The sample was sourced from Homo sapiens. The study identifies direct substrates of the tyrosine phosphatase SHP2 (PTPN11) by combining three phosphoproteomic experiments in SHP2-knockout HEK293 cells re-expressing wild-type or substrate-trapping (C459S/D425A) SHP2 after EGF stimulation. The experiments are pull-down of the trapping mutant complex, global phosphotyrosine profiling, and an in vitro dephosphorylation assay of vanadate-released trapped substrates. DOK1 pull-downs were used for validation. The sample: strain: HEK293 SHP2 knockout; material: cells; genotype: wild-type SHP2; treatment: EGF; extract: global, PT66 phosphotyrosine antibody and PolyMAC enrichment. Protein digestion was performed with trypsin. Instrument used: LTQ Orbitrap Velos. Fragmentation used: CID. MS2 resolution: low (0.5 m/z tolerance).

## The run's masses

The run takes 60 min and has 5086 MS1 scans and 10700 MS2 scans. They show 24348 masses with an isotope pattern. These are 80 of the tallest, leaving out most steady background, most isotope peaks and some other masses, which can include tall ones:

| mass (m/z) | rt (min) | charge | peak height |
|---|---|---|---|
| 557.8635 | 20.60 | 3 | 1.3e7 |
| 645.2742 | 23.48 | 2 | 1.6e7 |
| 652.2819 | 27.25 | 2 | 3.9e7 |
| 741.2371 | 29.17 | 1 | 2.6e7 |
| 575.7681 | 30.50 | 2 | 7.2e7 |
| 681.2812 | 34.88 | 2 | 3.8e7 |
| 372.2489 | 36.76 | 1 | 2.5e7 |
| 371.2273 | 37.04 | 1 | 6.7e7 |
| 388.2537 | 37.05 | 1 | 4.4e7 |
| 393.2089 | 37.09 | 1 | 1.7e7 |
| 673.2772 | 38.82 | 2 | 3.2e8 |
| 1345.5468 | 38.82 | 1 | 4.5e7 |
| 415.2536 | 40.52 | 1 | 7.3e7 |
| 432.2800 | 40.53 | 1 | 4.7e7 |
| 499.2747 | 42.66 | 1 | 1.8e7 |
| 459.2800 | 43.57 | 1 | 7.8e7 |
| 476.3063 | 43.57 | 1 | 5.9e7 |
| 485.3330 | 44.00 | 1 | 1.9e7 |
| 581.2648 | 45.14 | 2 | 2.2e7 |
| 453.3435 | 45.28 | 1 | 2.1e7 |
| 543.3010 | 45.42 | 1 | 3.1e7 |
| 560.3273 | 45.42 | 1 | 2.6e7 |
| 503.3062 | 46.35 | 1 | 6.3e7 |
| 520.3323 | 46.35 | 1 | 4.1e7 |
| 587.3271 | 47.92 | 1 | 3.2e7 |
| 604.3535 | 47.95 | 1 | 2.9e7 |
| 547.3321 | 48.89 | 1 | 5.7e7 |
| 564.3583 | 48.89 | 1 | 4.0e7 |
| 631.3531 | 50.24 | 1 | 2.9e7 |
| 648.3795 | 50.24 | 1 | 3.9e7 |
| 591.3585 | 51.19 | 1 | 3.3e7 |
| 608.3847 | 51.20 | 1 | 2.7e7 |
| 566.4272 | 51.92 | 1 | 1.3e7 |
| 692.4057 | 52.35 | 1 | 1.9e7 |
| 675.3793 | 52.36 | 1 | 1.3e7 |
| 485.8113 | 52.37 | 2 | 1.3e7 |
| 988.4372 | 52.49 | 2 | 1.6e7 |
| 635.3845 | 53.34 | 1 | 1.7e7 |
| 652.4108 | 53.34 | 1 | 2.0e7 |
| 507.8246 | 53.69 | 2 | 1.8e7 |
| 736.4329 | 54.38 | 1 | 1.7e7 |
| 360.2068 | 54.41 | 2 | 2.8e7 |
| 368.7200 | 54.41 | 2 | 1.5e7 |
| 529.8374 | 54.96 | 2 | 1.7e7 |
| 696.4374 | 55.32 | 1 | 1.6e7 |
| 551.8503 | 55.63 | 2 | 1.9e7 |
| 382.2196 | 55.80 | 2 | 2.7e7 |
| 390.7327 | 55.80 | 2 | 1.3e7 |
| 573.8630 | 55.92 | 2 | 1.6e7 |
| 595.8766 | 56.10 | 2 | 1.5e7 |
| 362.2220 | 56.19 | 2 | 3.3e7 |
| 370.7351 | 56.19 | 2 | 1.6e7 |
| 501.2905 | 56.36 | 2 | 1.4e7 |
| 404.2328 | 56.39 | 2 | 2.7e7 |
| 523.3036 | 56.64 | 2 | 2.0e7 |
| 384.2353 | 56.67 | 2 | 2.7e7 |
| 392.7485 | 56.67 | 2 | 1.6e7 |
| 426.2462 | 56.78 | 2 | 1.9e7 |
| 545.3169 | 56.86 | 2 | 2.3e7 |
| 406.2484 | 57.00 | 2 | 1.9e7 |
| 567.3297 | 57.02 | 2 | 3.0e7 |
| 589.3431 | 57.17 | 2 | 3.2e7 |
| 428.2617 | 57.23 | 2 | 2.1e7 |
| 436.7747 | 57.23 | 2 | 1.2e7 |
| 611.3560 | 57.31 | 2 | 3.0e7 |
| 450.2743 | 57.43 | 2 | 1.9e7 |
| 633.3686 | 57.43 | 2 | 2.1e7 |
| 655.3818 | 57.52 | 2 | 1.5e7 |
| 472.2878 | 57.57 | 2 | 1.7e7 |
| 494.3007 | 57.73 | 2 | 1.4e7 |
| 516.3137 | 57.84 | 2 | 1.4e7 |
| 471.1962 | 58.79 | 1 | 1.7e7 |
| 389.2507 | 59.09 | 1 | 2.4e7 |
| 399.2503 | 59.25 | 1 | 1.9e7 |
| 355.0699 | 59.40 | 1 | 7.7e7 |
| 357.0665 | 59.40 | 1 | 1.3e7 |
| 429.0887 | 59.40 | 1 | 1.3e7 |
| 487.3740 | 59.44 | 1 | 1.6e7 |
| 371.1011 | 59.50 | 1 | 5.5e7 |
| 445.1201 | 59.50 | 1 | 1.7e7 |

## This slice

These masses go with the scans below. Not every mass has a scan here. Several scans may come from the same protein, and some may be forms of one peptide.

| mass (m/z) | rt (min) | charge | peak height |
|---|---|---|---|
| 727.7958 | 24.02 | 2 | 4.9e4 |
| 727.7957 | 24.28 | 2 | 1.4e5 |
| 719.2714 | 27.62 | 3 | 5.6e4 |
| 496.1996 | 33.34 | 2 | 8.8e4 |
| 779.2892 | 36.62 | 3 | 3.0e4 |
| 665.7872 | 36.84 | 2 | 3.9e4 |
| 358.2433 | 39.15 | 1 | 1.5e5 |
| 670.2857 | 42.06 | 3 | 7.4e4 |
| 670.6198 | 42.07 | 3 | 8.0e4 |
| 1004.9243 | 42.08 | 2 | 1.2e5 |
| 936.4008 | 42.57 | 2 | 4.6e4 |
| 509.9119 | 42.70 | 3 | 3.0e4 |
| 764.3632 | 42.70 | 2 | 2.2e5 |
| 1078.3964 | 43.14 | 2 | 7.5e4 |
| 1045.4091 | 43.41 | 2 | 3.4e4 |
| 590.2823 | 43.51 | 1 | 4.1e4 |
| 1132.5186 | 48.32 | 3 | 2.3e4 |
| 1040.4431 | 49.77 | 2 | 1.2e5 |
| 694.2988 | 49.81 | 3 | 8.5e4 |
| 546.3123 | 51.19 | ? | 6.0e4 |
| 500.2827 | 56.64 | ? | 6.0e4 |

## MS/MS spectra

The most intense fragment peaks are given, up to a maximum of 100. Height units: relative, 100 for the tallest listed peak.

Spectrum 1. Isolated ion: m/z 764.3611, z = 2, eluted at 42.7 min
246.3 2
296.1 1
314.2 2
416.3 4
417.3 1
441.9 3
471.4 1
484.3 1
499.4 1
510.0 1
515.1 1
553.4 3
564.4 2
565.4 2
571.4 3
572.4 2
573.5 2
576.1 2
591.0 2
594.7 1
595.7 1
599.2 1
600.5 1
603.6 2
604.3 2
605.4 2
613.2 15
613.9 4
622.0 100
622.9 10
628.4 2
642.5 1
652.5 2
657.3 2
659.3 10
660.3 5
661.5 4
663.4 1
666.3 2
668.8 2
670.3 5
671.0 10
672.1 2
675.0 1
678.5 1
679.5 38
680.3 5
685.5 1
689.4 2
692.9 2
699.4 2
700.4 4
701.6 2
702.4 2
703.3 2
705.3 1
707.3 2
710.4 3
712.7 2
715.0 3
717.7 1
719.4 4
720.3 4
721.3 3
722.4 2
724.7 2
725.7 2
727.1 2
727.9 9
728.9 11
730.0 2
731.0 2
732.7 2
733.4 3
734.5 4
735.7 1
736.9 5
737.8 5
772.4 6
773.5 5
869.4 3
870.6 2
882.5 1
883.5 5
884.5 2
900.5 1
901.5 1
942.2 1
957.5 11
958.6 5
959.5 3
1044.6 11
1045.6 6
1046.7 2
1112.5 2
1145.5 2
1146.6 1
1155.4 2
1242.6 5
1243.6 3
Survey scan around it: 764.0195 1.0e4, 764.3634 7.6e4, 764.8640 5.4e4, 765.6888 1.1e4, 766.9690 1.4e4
Suggested sequence: AVDPTSGQLY(ph)GLAR
How sure: 99%
Fragment matches:
| m/z | ion |
|---|---|
| 416.3 | y4 |
| 417.3 | y4 isotope |
| 553.4 | b6-18 |
| 571.4 | b6 |
| 622.0 | y11^2 |
| 628.4 | b7 |
| 659.3 | y5 |
| 660.3 | y5 isotope |
| 679.5 | y12^2 |
| 728.9 | y13^2 |
| 772.4 | y6 |
| 869.4 | b9 |
| 870.6 | b9 isotope |
| 883.5 | y7-17 |
| 884.5 | y7-17 isotope |
| 957.5 | y8 |
| 958.6 | y8 isotope |
| 1044.6 | y9 |
| 1045.6 | y9 isotope |
| 1112.5 | b10 |
| 1242.6 | y11 |
| 1243.6 | y11 isotope |

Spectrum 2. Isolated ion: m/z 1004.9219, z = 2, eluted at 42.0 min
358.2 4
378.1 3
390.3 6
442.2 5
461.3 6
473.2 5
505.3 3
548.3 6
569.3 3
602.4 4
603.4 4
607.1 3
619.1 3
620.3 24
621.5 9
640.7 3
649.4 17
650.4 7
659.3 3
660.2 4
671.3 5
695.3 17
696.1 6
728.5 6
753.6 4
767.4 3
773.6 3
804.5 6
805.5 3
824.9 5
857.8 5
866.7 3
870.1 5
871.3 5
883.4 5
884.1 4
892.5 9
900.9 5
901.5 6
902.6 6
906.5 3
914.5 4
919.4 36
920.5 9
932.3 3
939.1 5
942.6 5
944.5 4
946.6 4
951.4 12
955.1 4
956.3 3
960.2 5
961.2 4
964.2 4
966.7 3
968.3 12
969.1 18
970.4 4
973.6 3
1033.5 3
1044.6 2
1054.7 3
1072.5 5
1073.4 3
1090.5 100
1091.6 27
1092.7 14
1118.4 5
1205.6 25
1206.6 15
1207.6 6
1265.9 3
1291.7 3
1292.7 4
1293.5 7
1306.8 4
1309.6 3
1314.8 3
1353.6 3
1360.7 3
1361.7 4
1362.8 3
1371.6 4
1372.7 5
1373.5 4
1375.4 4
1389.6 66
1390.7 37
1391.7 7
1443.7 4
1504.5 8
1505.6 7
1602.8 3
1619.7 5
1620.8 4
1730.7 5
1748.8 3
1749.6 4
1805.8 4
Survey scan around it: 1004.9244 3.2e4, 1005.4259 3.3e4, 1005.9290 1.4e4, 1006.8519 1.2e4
Suggested sequence: FLEDDPSDPTY(ph)TSSLGGK
How sure: 99%
Fragment matches:
| m/z | ion |
|---|---|
| 390.3 | b3 |
| 461.3 | y5 |
| 505.3 | b4 |
| 548.3 | y6 |
| 602.4 | b5-18 |
| 620.3 | b5 |
| 621.5 | b5 isotope |
| 649.4 | y7 |
| 650.4 | y7 isotope |
| 695.3 | y13^2 |
| 804.5 | b7 |
| 805.5 | b7 isotope |
| 892.5 | y8 |
| 901.5 | b8-18 |
| 919.4 | b8 |
| 920.5 | b8 isotope |
| 1072.5 | y10-18 |
| 1073.4 | y10-18 isotope |
| 1090.5 | y10 |
| 1091.6 | y10 isotope |
| 1205.6 | y11 |
| 1206.6 | y11 isotope |
| 1371.6 | y13-18 |
| 1372.7 | y13-17 |
| 1373.5 | y13-17 isotope |
| 1389.6 | y13 |
| 1390.7 | y13 isotope |
| 1619.7 | y15 |
| 1620.8 | y15 isotope |
| 1805.8 | b16 |

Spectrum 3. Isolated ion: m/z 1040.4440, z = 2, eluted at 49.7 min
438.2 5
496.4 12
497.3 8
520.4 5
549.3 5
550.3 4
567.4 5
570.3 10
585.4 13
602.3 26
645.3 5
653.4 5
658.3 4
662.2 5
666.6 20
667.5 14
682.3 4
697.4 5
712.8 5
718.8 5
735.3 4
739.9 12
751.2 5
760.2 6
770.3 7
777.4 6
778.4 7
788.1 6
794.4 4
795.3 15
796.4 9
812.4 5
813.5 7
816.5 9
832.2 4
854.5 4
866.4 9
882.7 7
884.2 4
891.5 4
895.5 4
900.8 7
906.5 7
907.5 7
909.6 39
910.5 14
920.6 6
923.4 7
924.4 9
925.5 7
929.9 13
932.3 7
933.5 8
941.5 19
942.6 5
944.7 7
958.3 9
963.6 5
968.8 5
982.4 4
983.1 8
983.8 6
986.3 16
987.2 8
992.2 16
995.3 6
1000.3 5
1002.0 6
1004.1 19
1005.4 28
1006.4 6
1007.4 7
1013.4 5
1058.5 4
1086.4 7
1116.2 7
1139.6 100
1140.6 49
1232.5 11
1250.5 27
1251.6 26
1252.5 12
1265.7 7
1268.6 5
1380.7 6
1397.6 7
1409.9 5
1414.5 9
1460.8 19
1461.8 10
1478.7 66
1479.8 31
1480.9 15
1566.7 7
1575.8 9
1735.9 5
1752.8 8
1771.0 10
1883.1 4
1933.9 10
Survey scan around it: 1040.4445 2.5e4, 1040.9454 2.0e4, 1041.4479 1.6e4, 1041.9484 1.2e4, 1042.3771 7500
Suggested sequence: DEENNPLETEY(ph)GLSVYK
How sure: 98%
Fragment matches:
| m/z | ion |
|---|---|
| 496.4 | y4 |
| 570.3 | y9^2 |
| 585.4 | b5-17 |
| 602.3 | b5 |
| 666.6 | y6 |
| 682.3 | b6-17 |
| 739.9 | y12^2 |
| 794.4 | b7-18 |
| 795.3 | b7-17 |
| 796.4 | b7-17 isotope |
| 812.4 | b7 |
| 891.5 | y7-18 |
| 909.6 | y7 |
| 910.5 | y7 isotope |
| 924.4 | b8-17 |
| 925.5 | b8-17 isotope |
| 941.5 | b8 |
| 942.6 | b8 isotope |
| 983.1 | y16^2 |
| 1139.6 | y9 |
| 1140.6 | y9 isotope |
| 1268.6 | y10 |
| 1397.6 | b11-17 |
| 1414.5 | b11 |
| 1460.8 | y12-18 |
| 1461.8 | y12-18 isotope |
| 1478.7 | y12 |
| 1479.8 | y12 isotope |
| 1566.7 | b13-18 |
| 1575.8 | y13-17 |
| 1752.8 | b15-18 |
| 1933.9 | b16 |

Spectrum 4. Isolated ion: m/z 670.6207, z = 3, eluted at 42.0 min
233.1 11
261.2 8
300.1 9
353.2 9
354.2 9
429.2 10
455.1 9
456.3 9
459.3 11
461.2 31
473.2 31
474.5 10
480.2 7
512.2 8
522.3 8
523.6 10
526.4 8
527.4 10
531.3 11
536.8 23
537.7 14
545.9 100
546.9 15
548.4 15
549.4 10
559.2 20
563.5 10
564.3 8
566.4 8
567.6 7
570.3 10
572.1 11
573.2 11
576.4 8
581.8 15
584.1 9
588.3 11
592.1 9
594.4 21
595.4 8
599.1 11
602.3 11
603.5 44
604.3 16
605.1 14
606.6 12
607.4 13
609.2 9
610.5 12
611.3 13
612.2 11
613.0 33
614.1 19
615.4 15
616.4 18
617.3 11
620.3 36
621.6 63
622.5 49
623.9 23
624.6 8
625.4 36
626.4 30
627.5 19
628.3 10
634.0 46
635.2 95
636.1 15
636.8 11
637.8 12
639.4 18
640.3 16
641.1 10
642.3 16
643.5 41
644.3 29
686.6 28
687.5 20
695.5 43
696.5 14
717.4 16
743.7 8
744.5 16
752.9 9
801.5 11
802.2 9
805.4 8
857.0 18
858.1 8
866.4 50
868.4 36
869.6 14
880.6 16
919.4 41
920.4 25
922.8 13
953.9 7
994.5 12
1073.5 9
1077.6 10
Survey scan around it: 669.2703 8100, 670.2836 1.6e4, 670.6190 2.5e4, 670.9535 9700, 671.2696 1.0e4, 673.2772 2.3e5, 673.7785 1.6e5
Suggested sequence: FLEDDPSDPTY(ph)TSSLGGK isolated at M+1
How sure: 75%
Fragment matches:
| m/z | ion |
|---|---|
| 233.1 | a2 |
| 261.2 | y3 or b2 |
| 461.2 | y5 |
| 545.9 | y10^2 |
| 548.4 | y6 |
| 602.3 | b5-18 |
| 603.5 | y11^2 |
| 620.3 | b5 |
| 695.5 | y13^2 |
| 717.4 | b6 |
| 752.9 | y14^2 |
| 919.4 | b8 |
| 920.4 | b8 isotope |

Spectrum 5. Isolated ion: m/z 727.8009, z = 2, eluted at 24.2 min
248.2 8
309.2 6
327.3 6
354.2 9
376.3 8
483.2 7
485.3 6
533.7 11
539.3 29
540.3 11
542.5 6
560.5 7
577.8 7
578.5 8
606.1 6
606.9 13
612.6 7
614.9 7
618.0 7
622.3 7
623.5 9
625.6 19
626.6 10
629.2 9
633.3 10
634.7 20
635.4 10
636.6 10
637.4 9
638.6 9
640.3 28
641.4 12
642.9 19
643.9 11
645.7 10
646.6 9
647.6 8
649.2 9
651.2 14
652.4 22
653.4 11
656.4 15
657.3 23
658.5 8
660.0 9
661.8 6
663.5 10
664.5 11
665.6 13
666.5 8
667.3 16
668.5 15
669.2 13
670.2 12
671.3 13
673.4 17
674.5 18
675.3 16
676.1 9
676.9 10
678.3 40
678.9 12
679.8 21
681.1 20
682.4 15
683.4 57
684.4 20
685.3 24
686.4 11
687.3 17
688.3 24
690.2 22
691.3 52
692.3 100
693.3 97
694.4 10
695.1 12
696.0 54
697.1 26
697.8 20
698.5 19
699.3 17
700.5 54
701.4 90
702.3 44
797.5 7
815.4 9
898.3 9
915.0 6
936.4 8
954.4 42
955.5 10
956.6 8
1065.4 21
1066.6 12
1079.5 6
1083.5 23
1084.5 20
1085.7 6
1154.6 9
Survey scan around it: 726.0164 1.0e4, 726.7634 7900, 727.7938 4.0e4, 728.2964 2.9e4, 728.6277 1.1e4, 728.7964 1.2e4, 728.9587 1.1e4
Suggested sequence: ADGGAEY(ph)ATYQTK
How sure: 99%
Fragment matches:
| m/z | ion |
|---|---|
| 248.2 | y2 |
| 354.2 | b5-18 |
| 376.3 | y3 |
| 483.2 | b6-18 |
| 539.3 | y4 |
| 540.3 | y4 isotope |
| 542.5 | y8^2 |
| 577.8 | y9^2 |
| 622.3 | y5-18 |
| 640.3 | y5 |
| 641.4 | y5 isotope |
| 692.3 | y12^2 |
| 797.5 | b8-18 |
| 815.4 | b8 |
| 898.3 | b9-18 |
| 936.4 | y7-18 |
| 954.4 | y7 |
| 955.5 | y7 isotope |
| 1079.5 | b10 |
| 1083.5 | y8 |
| 1154.6 | y9 |

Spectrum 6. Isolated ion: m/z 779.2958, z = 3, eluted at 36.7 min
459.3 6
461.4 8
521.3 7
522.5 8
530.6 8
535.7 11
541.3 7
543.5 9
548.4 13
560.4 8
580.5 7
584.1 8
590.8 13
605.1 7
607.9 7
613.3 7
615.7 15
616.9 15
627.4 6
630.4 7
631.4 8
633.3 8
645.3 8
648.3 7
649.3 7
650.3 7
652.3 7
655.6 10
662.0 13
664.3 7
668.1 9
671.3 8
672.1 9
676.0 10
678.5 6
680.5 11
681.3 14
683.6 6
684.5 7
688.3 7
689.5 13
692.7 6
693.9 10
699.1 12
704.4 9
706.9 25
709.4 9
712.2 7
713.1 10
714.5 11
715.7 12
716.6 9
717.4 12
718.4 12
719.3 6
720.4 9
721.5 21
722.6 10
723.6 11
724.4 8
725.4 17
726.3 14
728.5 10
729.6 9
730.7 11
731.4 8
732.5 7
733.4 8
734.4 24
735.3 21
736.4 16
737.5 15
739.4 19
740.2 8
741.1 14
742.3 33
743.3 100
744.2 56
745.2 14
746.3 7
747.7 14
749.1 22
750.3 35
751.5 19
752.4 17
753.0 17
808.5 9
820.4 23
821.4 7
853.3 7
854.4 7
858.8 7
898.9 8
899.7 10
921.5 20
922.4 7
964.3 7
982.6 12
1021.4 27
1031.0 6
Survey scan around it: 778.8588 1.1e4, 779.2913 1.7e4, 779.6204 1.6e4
Suggested sequence: FEDEGAGFEESSETGDY(ph)EEK isolated at M+1
How sure: 50%
Fragment matches:
| m/z | ion |
|---|---|
| 648.3 | y4 |
| 649.3 | b6 |
| 688.3 | b7-18 |
| 820.4 | y6 |
| 821.4 | y6 isotope |
| 853.3 | b8 |
| 921.5 | y7 |
| 922.4 | y7 isotope |

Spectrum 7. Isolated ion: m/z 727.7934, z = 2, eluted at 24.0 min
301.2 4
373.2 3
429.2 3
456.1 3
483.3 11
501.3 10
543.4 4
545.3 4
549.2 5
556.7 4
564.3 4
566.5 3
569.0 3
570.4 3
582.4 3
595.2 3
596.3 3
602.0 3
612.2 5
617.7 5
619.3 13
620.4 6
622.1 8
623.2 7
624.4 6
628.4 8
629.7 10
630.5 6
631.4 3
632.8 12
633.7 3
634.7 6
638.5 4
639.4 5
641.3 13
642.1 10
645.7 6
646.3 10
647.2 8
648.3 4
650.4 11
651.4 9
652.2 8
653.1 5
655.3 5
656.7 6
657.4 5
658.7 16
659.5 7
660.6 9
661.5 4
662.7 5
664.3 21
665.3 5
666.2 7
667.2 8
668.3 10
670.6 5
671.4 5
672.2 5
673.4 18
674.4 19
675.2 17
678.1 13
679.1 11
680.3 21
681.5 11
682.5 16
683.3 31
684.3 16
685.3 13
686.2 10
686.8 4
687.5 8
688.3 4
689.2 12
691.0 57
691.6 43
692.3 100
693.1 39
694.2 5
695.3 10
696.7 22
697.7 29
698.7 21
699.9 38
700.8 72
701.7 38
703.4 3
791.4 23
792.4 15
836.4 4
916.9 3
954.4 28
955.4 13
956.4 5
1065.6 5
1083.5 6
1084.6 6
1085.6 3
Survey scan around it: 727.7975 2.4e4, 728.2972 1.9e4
Same precursor as scan 5 and at about the same time. A modification may sit on another residue here, which would move the fragments between the two sites. Recurring here: that scan's y7, y8 and y12^2.
Suggested sequence: ADGGAEYATY(ph)QTK
How sure: 80%
Alternative assignments: ADGGAEYATYQT(ph)K, 15%
Fragment matches (best match):
| m/z | ion |
|---|---|
| 301.2 | b4 |
| 483.3 | b6-18 |
| 501.3 | b6 |
| 619.3 | y4 |
| 620.4 | y4 isotope |
| 646.3 | b7-18 |
| 664.3 | b7 |
| 665.3 | b7 isotope |
| 692.3 | y12^2 |
| 703.4 | y5-17 |
| 791.4 | y6 |
| 792.4 | y6 isotope |
| 836.4 | b9 |
| 954.4 | y7 |
| 955.4 | y7 isotope |
| 1083.5 | y8 |

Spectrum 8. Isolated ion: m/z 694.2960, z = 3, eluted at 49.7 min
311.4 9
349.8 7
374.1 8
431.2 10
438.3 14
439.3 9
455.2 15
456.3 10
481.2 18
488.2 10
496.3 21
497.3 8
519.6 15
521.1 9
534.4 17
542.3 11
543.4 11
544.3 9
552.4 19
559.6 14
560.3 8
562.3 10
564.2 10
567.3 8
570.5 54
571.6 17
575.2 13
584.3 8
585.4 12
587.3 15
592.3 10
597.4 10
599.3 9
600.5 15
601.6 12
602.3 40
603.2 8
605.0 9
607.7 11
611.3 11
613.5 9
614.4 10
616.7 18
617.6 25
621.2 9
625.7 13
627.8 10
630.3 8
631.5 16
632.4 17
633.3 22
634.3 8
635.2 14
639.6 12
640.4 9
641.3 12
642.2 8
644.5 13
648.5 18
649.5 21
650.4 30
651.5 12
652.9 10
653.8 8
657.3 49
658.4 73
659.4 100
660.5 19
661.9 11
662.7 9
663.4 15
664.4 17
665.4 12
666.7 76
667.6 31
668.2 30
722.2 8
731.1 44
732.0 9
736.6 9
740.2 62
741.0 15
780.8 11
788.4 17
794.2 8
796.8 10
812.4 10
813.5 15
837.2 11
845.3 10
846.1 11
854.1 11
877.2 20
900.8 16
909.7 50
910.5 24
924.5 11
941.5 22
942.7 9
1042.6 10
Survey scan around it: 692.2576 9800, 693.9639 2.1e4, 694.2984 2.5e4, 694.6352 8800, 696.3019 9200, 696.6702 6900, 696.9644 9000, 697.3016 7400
Suggested sequence: DEENNPLETEY(ph)GLSVYK isolated at M+1
How sure: 50%
Fragment matches:
| m/z | ion |
|---|---|
| 374.1 | b3 |
| 488.2 | b4 |
| 496.3 | y4 |
| 497.3 | y4 isotope |
| 570.5 | y9^2 |
| 584.3 | b5-18 |
| 602.3 | b5 |
| 603.2 | b5 isotope |
| 666.7 | y6 |
| 667.6 | y6 isotope |
| 736.6 | b12^2 |
| 740.2 | y12^2 |
| 812.4 | b7 |
| 854.1 | y14^2 |
| 909.7 | y7 or y15-18^2 |
| 941.5 | b8 |
| 942.7 | b8 isotope |
| 1042.6 | b9 |

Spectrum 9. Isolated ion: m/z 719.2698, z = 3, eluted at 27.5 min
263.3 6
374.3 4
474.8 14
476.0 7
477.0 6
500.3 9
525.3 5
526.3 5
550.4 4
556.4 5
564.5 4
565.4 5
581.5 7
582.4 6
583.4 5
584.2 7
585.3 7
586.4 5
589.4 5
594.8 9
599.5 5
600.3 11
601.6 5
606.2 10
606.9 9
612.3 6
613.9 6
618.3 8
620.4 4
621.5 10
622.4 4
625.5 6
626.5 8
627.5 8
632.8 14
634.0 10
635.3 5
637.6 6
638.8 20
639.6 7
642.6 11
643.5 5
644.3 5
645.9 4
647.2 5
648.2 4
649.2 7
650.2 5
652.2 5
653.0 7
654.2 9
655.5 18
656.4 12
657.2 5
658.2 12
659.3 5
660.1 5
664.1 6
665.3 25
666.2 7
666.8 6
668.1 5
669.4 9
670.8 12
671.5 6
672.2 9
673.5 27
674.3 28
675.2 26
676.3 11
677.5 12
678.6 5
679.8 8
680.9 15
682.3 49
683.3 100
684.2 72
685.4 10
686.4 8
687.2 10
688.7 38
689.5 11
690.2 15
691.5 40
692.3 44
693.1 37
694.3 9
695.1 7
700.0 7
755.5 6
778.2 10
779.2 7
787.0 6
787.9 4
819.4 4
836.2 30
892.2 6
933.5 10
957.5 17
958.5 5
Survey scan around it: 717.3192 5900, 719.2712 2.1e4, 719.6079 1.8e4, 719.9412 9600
Suggested sequence: ELDQDM(ox)VT(ph)EDEDDPGSHK
How sure: 85%
Fragment matches:
| m/z | ion |
|---|---|
| 500.3 | y9^2 |
| 525.3 | y5 |
| 606.2 | y11-98^2 or y16-98^3 |
| 638.8 | y16^3 |
| 655.5 | y11^2 |
| 692.3 | b11-18^2 |
| 755.5 | y7 |
| 778.2 | y13^2 |
| 836.2 | y14^2 |
| 957.5 | y16^2 |

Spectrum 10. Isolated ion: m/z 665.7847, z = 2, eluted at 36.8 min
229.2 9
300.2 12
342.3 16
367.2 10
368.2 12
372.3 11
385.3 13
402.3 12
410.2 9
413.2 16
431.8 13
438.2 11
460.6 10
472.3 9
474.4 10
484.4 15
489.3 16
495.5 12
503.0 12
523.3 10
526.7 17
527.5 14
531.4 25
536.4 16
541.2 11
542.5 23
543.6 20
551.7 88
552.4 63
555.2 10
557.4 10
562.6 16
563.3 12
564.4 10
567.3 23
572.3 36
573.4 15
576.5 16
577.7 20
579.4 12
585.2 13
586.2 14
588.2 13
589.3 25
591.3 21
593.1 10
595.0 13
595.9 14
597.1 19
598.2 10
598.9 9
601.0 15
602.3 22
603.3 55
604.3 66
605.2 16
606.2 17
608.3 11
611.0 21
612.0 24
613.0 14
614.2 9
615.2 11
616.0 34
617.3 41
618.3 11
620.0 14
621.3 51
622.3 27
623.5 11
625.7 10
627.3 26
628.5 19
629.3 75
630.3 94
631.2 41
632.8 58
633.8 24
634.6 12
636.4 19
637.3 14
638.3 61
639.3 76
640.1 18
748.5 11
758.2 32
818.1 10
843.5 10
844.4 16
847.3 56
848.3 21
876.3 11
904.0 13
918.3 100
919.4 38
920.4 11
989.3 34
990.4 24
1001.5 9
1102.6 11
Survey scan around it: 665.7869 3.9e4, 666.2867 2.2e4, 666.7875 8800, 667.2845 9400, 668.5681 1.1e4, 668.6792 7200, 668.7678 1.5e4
Suggested sequence: LDLAAY(ph)DQEGR
How sure: 98%
Fragment matches:
| m/z | ion |
|---|---|
| 229.2 | b2 |
| 342.3 | b3 |
| 385.3 | a4 |
| 413.2 | b4 |
| 484.4 | b5 |
| 489.3 | y4 |
| 551.7 | y9^2 |
| 604.3 | y5 |
| 605.2 | y5 isotope |
| 847.3 | y6 |
| 848.3 | y6 isotope |
| 918.3 | y7 |
| 919.4 | y7 isotope |
| 989.3 | y8 |
| 990.4 | y8 isotope |
| 1102.6 | y9 |

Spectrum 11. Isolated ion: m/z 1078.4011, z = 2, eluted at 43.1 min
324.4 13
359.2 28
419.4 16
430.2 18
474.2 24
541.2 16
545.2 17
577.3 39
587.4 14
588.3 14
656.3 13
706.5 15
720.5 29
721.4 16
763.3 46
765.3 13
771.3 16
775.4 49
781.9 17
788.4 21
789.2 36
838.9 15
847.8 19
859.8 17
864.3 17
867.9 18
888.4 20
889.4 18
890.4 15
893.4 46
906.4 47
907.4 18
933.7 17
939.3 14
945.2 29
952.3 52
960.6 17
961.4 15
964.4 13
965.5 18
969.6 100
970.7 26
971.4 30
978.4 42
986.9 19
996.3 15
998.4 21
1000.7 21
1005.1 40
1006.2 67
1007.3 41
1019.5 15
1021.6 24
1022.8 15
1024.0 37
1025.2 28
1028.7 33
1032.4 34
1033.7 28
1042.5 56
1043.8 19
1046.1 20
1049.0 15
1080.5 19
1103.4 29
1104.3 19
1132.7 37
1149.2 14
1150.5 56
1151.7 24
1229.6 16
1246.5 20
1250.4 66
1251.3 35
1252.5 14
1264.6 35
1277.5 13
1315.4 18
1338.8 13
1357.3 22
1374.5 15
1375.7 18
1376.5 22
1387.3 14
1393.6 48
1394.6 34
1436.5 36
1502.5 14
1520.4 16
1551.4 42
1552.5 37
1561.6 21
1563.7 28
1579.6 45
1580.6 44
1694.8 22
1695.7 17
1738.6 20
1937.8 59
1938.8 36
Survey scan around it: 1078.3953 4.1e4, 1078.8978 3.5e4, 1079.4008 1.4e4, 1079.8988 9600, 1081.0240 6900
Suggested sequence: YAALSVDGEDENEGEDY(ph)AE
How sure: 99%
Fragment matches:
| m/z | ion |
|---|---|
| 419.4 | b4 |
| 577.3 | y4 |
| 587.4 | b6-18 |
| 720.5 | b7 |
| 721.4 | b7 isotope |
| 763.3 | y6 |
| 888.4 | b9-18 |
| 906.4 | b9 |
| 907.4 | b9 isotope |
| 1006.2 | y8 |
| 1007.3 | y8 isotope |
| 1021.6 | b10 |
| 1022.8 | b10 isotope |
| 1150.5 | b11 |
| 1151.7 | b11 isotope |
| 1246.5 | b12-18 |
| 1250.4 | y10 |
| 1251.3 | y10 isotope |
| 1264.6 | b12 |
| 1375.7 | b13-18 |
| 1376.5 | b13-17 |
| 1393.6 | b13 |
| 1394.6 | b13 isotope |
| 1436.5 | y12 |
| 1551.4 | y13 |
| 1552.5 | y13 isotope |
| 1561.6 | b15-18 |
| 1579.6 | b15 |
| 1580.6 | b15 isotope |
| 1694.8 | b16 |
| 1695.7 | b16 isotope |
| 1937.8 | b17 |
| 1938.8 | b17 isotope |

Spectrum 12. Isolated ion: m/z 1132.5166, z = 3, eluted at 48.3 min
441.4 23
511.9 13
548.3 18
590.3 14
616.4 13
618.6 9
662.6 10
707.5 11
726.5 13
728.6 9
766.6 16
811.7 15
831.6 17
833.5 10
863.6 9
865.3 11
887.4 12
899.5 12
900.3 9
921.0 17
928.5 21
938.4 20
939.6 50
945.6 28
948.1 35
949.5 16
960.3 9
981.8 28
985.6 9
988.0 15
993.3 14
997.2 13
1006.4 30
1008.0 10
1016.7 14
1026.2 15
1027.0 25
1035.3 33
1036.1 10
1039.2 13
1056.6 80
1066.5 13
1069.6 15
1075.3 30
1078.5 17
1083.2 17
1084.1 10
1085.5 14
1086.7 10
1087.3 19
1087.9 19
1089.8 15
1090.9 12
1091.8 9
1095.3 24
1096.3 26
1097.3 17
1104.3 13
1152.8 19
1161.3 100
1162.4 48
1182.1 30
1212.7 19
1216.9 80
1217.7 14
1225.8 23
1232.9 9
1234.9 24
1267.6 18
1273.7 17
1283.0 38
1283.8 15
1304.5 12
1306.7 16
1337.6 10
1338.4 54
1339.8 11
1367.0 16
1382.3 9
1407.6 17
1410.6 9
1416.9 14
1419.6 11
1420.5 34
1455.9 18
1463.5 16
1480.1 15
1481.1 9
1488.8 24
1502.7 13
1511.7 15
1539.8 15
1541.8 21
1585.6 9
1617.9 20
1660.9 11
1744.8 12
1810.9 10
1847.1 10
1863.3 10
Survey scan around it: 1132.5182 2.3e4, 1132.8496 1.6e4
Suggested sequence: MAT[+79.9663]TATC[+58.0055]TRFTDDYQLFEELGKGAFSVVR
How sure: 25%
Alternative assignments: MATT[+79.9663]ATC[+58.0055]TRFTDDYQLFEELGKGAFSVVR, 20%
Fragment matches (best match):
| m/z | ion |
|---|---|
| 590.3 | y5-17 |
| 662.6 | b11^2 |
| 728.6 | b13-98^2 |
| 863.6 | y8 |
| 1075.3 | b9 |
| 1087.9 | y19^2 |
| 1161.3 | y20^2 |
| 1182.1 | b19^2 |
| 1273.7 | y12-18 |
| 1419.6 | b25-98^2 |
| 1420.5 | y24^2 or b12-18 |

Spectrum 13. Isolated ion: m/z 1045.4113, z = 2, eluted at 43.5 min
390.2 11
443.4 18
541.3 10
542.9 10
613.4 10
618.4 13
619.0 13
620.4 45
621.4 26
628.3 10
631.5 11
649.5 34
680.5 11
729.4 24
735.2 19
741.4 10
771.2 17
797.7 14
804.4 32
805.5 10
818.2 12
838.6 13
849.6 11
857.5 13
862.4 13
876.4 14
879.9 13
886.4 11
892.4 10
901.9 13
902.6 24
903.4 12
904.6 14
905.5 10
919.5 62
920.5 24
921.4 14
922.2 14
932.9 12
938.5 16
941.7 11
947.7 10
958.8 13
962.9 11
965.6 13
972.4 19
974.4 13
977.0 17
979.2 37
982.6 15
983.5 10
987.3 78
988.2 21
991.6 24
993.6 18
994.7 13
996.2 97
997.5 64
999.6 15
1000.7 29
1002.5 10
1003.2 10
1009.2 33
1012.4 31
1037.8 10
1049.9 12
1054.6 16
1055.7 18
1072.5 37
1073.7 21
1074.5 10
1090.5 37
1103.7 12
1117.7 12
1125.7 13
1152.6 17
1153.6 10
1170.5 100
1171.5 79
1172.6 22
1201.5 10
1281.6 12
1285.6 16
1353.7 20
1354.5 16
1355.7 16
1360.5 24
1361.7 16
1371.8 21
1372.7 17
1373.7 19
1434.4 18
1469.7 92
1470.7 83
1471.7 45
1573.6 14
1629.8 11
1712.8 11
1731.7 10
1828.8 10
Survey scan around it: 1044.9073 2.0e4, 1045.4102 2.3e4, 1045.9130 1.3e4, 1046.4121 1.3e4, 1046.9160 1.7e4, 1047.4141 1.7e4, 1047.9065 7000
Suggested sequence: FLEDDPSDPTY(ph)TSS(ph)LGGK isolated at M+1
How sure: 75%
Alternative assignments: FLEDDPSDPTY(ph)TS(ph)SLGGK isolated at M+1, 15%
Fragment matches (best match):
| m/z | ion |
|---|---|
| 390.2 | b3 |
| 443.4 | y5-98 |
| 541.3 | y5 |
| 620.4 | b5 |
| 628.3 | y6 |
| 631.5 | y7-98 |
| 729.4 | y7 |
| 804.4 | b7 |
| 805.5 | b7 isotope |
| 919.5 | b8 |
| 920.5 | b8 isotope |
| 972.4 | y8 |
| 996.2 | prec-98^2 |
| 1072.5 | y10-98 |
| 1073.7 | y10-98 isotope |
| 1117.7 | b10 |
| 1152.6 | y10-18 |
| 1170.5 | y10 |
| 1171.5 | y10 isotope |
| 1285.6 | y11 |
| 1371.8 | y13-98 |
| 1372.7 | y12 |
| 1469.7 | y13 |
| 1470.7 | y13 isotope |
| 1828.8 | y16 or b15 |

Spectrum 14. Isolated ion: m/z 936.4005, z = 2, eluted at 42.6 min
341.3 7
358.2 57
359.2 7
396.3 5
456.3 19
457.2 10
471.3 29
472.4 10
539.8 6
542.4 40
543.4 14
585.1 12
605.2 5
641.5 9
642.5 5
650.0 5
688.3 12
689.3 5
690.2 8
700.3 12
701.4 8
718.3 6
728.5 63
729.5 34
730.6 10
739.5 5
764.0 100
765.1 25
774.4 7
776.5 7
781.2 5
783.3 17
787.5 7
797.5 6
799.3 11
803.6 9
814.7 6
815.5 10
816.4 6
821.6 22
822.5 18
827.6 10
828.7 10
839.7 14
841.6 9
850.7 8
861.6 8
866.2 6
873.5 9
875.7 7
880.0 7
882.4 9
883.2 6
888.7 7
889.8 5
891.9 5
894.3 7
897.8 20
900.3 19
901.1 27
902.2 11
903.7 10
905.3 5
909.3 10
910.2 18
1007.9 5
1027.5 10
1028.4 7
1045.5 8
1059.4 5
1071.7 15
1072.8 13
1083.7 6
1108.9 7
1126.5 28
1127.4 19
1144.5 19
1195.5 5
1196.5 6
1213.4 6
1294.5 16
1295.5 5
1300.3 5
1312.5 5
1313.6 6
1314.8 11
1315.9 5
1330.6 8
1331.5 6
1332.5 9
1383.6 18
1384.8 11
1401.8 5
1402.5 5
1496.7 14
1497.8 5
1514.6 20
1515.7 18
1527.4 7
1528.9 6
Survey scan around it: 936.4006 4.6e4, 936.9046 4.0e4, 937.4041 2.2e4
Suggested sequence: ETDPDY(ph)EDVSVALPNK
How sure: 99%
Fragment matches:
| m/z | ion |
|---|---|
| 341.3 | y3-17 |
| 358.2 | y3 |
| 359.2 | y3 isotope |
| 471.3 | y4 |
| 472.4 | y4 isotope |
| 542.4 | y5 |
| 543.4 | y5 isotope |
| 641.5 | y6 |
| 728.5 | y7 |
| 729.5 | y7 isotope |
| 764.0 | y13^2 |
| 783.3 | b6-18 |
| 821.6 | y14^2 |
| 827.6 | y8 |
| 1027.5 | b8-18 |
| 1028.4 | b8-18 isotope |
| 1045.5 | b8 |
| 1071.7 | y10 |
| 1126.5 | b9-18 |
| 1127.4 | b9-18 isotope |
| 1144.5 | b9 |
| 1312.5 | b11-18 |
| 1314.8 | y11 |
| 1315.9 | y11 isotope |
| 1330.6 | b11 |
| 1331.5 | b11 isotope |
| 1383.6 | b12-18 |
| 1384.8 | b12-18 isotope |
| 1496.7 | b13-18 |
| 1497.8 | b13-18 isotope |
| 1514.6 | b13 |
| 1515.7 | b13 isotope |

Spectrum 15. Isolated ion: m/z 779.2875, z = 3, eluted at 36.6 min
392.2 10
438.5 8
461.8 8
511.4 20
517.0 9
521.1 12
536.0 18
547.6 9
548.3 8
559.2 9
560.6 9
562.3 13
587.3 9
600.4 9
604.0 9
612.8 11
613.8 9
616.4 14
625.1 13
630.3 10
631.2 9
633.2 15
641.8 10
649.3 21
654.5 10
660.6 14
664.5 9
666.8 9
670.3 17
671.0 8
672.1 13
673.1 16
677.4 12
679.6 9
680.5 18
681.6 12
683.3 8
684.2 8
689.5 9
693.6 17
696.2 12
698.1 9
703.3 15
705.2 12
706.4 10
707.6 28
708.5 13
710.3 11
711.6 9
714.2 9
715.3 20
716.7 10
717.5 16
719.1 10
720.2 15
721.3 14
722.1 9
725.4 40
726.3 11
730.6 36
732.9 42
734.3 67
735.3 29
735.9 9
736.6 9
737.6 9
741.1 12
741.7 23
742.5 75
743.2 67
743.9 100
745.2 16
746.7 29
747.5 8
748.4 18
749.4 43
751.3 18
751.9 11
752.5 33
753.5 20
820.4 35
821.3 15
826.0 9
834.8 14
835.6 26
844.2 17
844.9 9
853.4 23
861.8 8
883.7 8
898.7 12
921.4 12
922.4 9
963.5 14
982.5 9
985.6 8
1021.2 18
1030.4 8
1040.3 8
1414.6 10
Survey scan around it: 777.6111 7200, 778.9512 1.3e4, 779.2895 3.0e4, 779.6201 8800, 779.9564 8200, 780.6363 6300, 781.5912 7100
Suggested sequence: FEDEGAGFEESSETGDY(ph)EEK isolated at M+1
How sure: 85%
Fragment matches:
| m/z | ion |
|---|---|
| 392.2 | b3 |
| 612.8 | y10^2 |
| 649.3 | b6 |
| 677.4 | y11^2 |
| 732.9 | y12-18^2 |
| 741.7 | y12^2 |
| 749.4 | b14-18^2 |
| 820.4 | y6 |
| 821.3 | y6 isotope |
| 844.2 | y14^2 or b16^2 |
| 853.4 | b8 |
| 921.4 | y7 |
| 982.5 | b9 |
| 1414.6 | b13 |

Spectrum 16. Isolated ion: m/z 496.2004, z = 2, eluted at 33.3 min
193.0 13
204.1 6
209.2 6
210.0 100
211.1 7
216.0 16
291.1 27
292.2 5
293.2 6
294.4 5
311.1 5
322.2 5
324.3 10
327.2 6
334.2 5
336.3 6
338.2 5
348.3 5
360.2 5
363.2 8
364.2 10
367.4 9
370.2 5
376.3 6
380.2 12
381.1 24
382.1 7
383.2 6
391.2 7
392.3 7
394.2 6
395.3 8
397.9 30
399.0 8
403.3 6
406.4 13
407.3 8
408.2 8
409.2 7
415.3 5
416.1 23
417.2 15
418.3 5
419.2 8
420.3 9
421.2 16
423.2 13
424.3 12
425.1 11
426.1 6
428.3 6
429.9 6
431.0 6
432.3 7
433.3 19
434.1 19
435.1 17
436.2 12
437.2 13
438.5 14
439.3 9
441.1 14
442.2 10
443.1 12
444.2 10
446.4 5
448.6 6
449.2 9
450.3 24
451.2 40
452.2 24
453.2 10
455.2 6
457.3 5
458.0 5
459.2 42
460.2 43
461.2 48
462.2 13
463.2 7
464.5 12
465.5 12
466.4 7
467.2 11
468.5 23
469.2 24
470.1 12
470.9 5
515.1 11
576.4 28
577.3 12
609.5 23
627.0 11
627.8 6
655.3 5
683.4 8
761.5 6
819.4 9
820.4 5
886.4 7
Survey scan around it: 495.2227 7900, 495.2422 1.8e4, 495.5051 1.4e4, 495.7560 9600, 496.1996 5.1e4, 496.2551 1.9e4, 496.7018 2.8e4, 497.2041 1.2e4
Suggested sequence: DGY(ph)VWSGK
How sure: 90%
Fragment matches:
| m/z | ion |
|---|---|
| 204.1 | y2 |
| 291.1 | y3 |
| 416.1 | b3 |
| 515.1 | b4 |
| 576.4 | y5 |
| 577.3 | y5 isotope |
| 819.4 | y6 |
| 820.4 | y6 isotope |

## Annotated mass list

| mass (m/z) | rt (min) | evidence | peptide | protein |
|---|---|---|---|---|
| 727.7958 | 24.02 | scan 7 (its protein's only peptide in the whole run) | ADGGAEYATY(ph)QTK (site uncertain) | CD46 (or a close relative) (rests on one peptide) |
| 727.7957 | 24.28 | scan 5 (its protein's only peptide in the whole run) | ADGGAEY(ph)ATYQTK | CD46 (or a close relative) (rests on one peptide) |
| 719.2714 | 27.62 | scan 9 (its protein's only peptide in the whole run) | ELDQDM(ox)VT(ph)EDEDDPGSHK | BAZ1A (rests on one peptide) |
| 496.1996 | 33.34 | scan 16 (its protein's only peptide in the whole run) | DGY(ph)VWSGK | SOCS4 (rests on one peptide) |
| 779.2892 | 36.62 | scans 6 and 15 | FEDEGAGFEESSETGDY(ph)EEK isolated at M+1 | MAP1B |
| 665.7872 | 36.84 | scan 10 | LDLAAY(ph)DQEGR | NUP210 |
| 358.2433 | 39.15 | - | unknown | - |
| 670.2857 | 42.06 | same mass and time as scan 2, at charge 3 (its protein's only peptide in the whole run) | FLEDDPSDPTY(ph)TSSLGGK | EPHB3 (rests on one peptide) |
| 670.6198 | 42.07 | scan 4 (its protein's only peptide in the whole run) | FLEDDPSDPTY(ph)TSSLGGK isolated at M+1 (uncertain) | EPHB3, if the peptide is right (rests on one peptide) |
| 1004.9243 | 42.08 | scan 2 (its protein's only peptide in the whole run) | FLEDDPSDPTY(ph)TSSLGGK | EPHB3 (rests on one peptide) |
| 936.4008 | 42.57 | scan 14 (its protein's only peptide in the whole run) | ETDPDY(ph)EDVSVALPNK | YEATS2 (rests on one peptide) |
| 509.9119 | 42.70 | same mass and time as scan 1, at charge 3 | AVDPTSGQLY(ph)GLAR | NUP210 |
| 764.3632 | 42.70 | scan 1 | AVDPTSGQLY(ph)GLAR | NUP210 |
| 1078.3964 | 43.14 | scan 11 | YAALSVDGEDENEGEDY(ph)AE | EIF4B |
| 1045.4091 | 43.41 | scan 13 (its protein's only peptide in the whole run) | FLEDDPSDPTY(ph)TSS(ph)LGGK isolated at M+1 (site uncertain) | EPHB3 (rests on one peptide) |
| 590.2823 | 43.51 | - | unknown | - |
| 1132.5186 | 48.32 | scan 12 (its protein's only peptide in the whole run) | MAT[+79.9663]TATC[+58.0055]TRFTDDYQLFEELGKGAFSVVR (only a guess) | CAMK2G, if the peptide is right (rests on one peptide) |
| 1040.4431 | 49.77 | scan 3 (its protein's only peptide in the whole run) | DEENNPLETEY(ph)GLSVYK | MCM3 (rests on one peptide) |
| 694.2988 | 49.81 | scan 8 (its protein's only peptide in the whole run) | DEENNPLETEY(ph)GLSVYK isolated at M+1 (uncertain) | MCM3, if the peptide is right (rests on one peptide) |
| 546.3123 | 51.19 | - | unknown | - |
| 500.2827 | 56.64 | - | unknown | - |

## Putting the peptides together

- Scans 1 and 10: 2 peptides of Nuclear pore membrane glycoprotein 210 (NUP210, Q8TEM1). These scans cover residues 787-797 and 1259-1272 of its 1887 residues.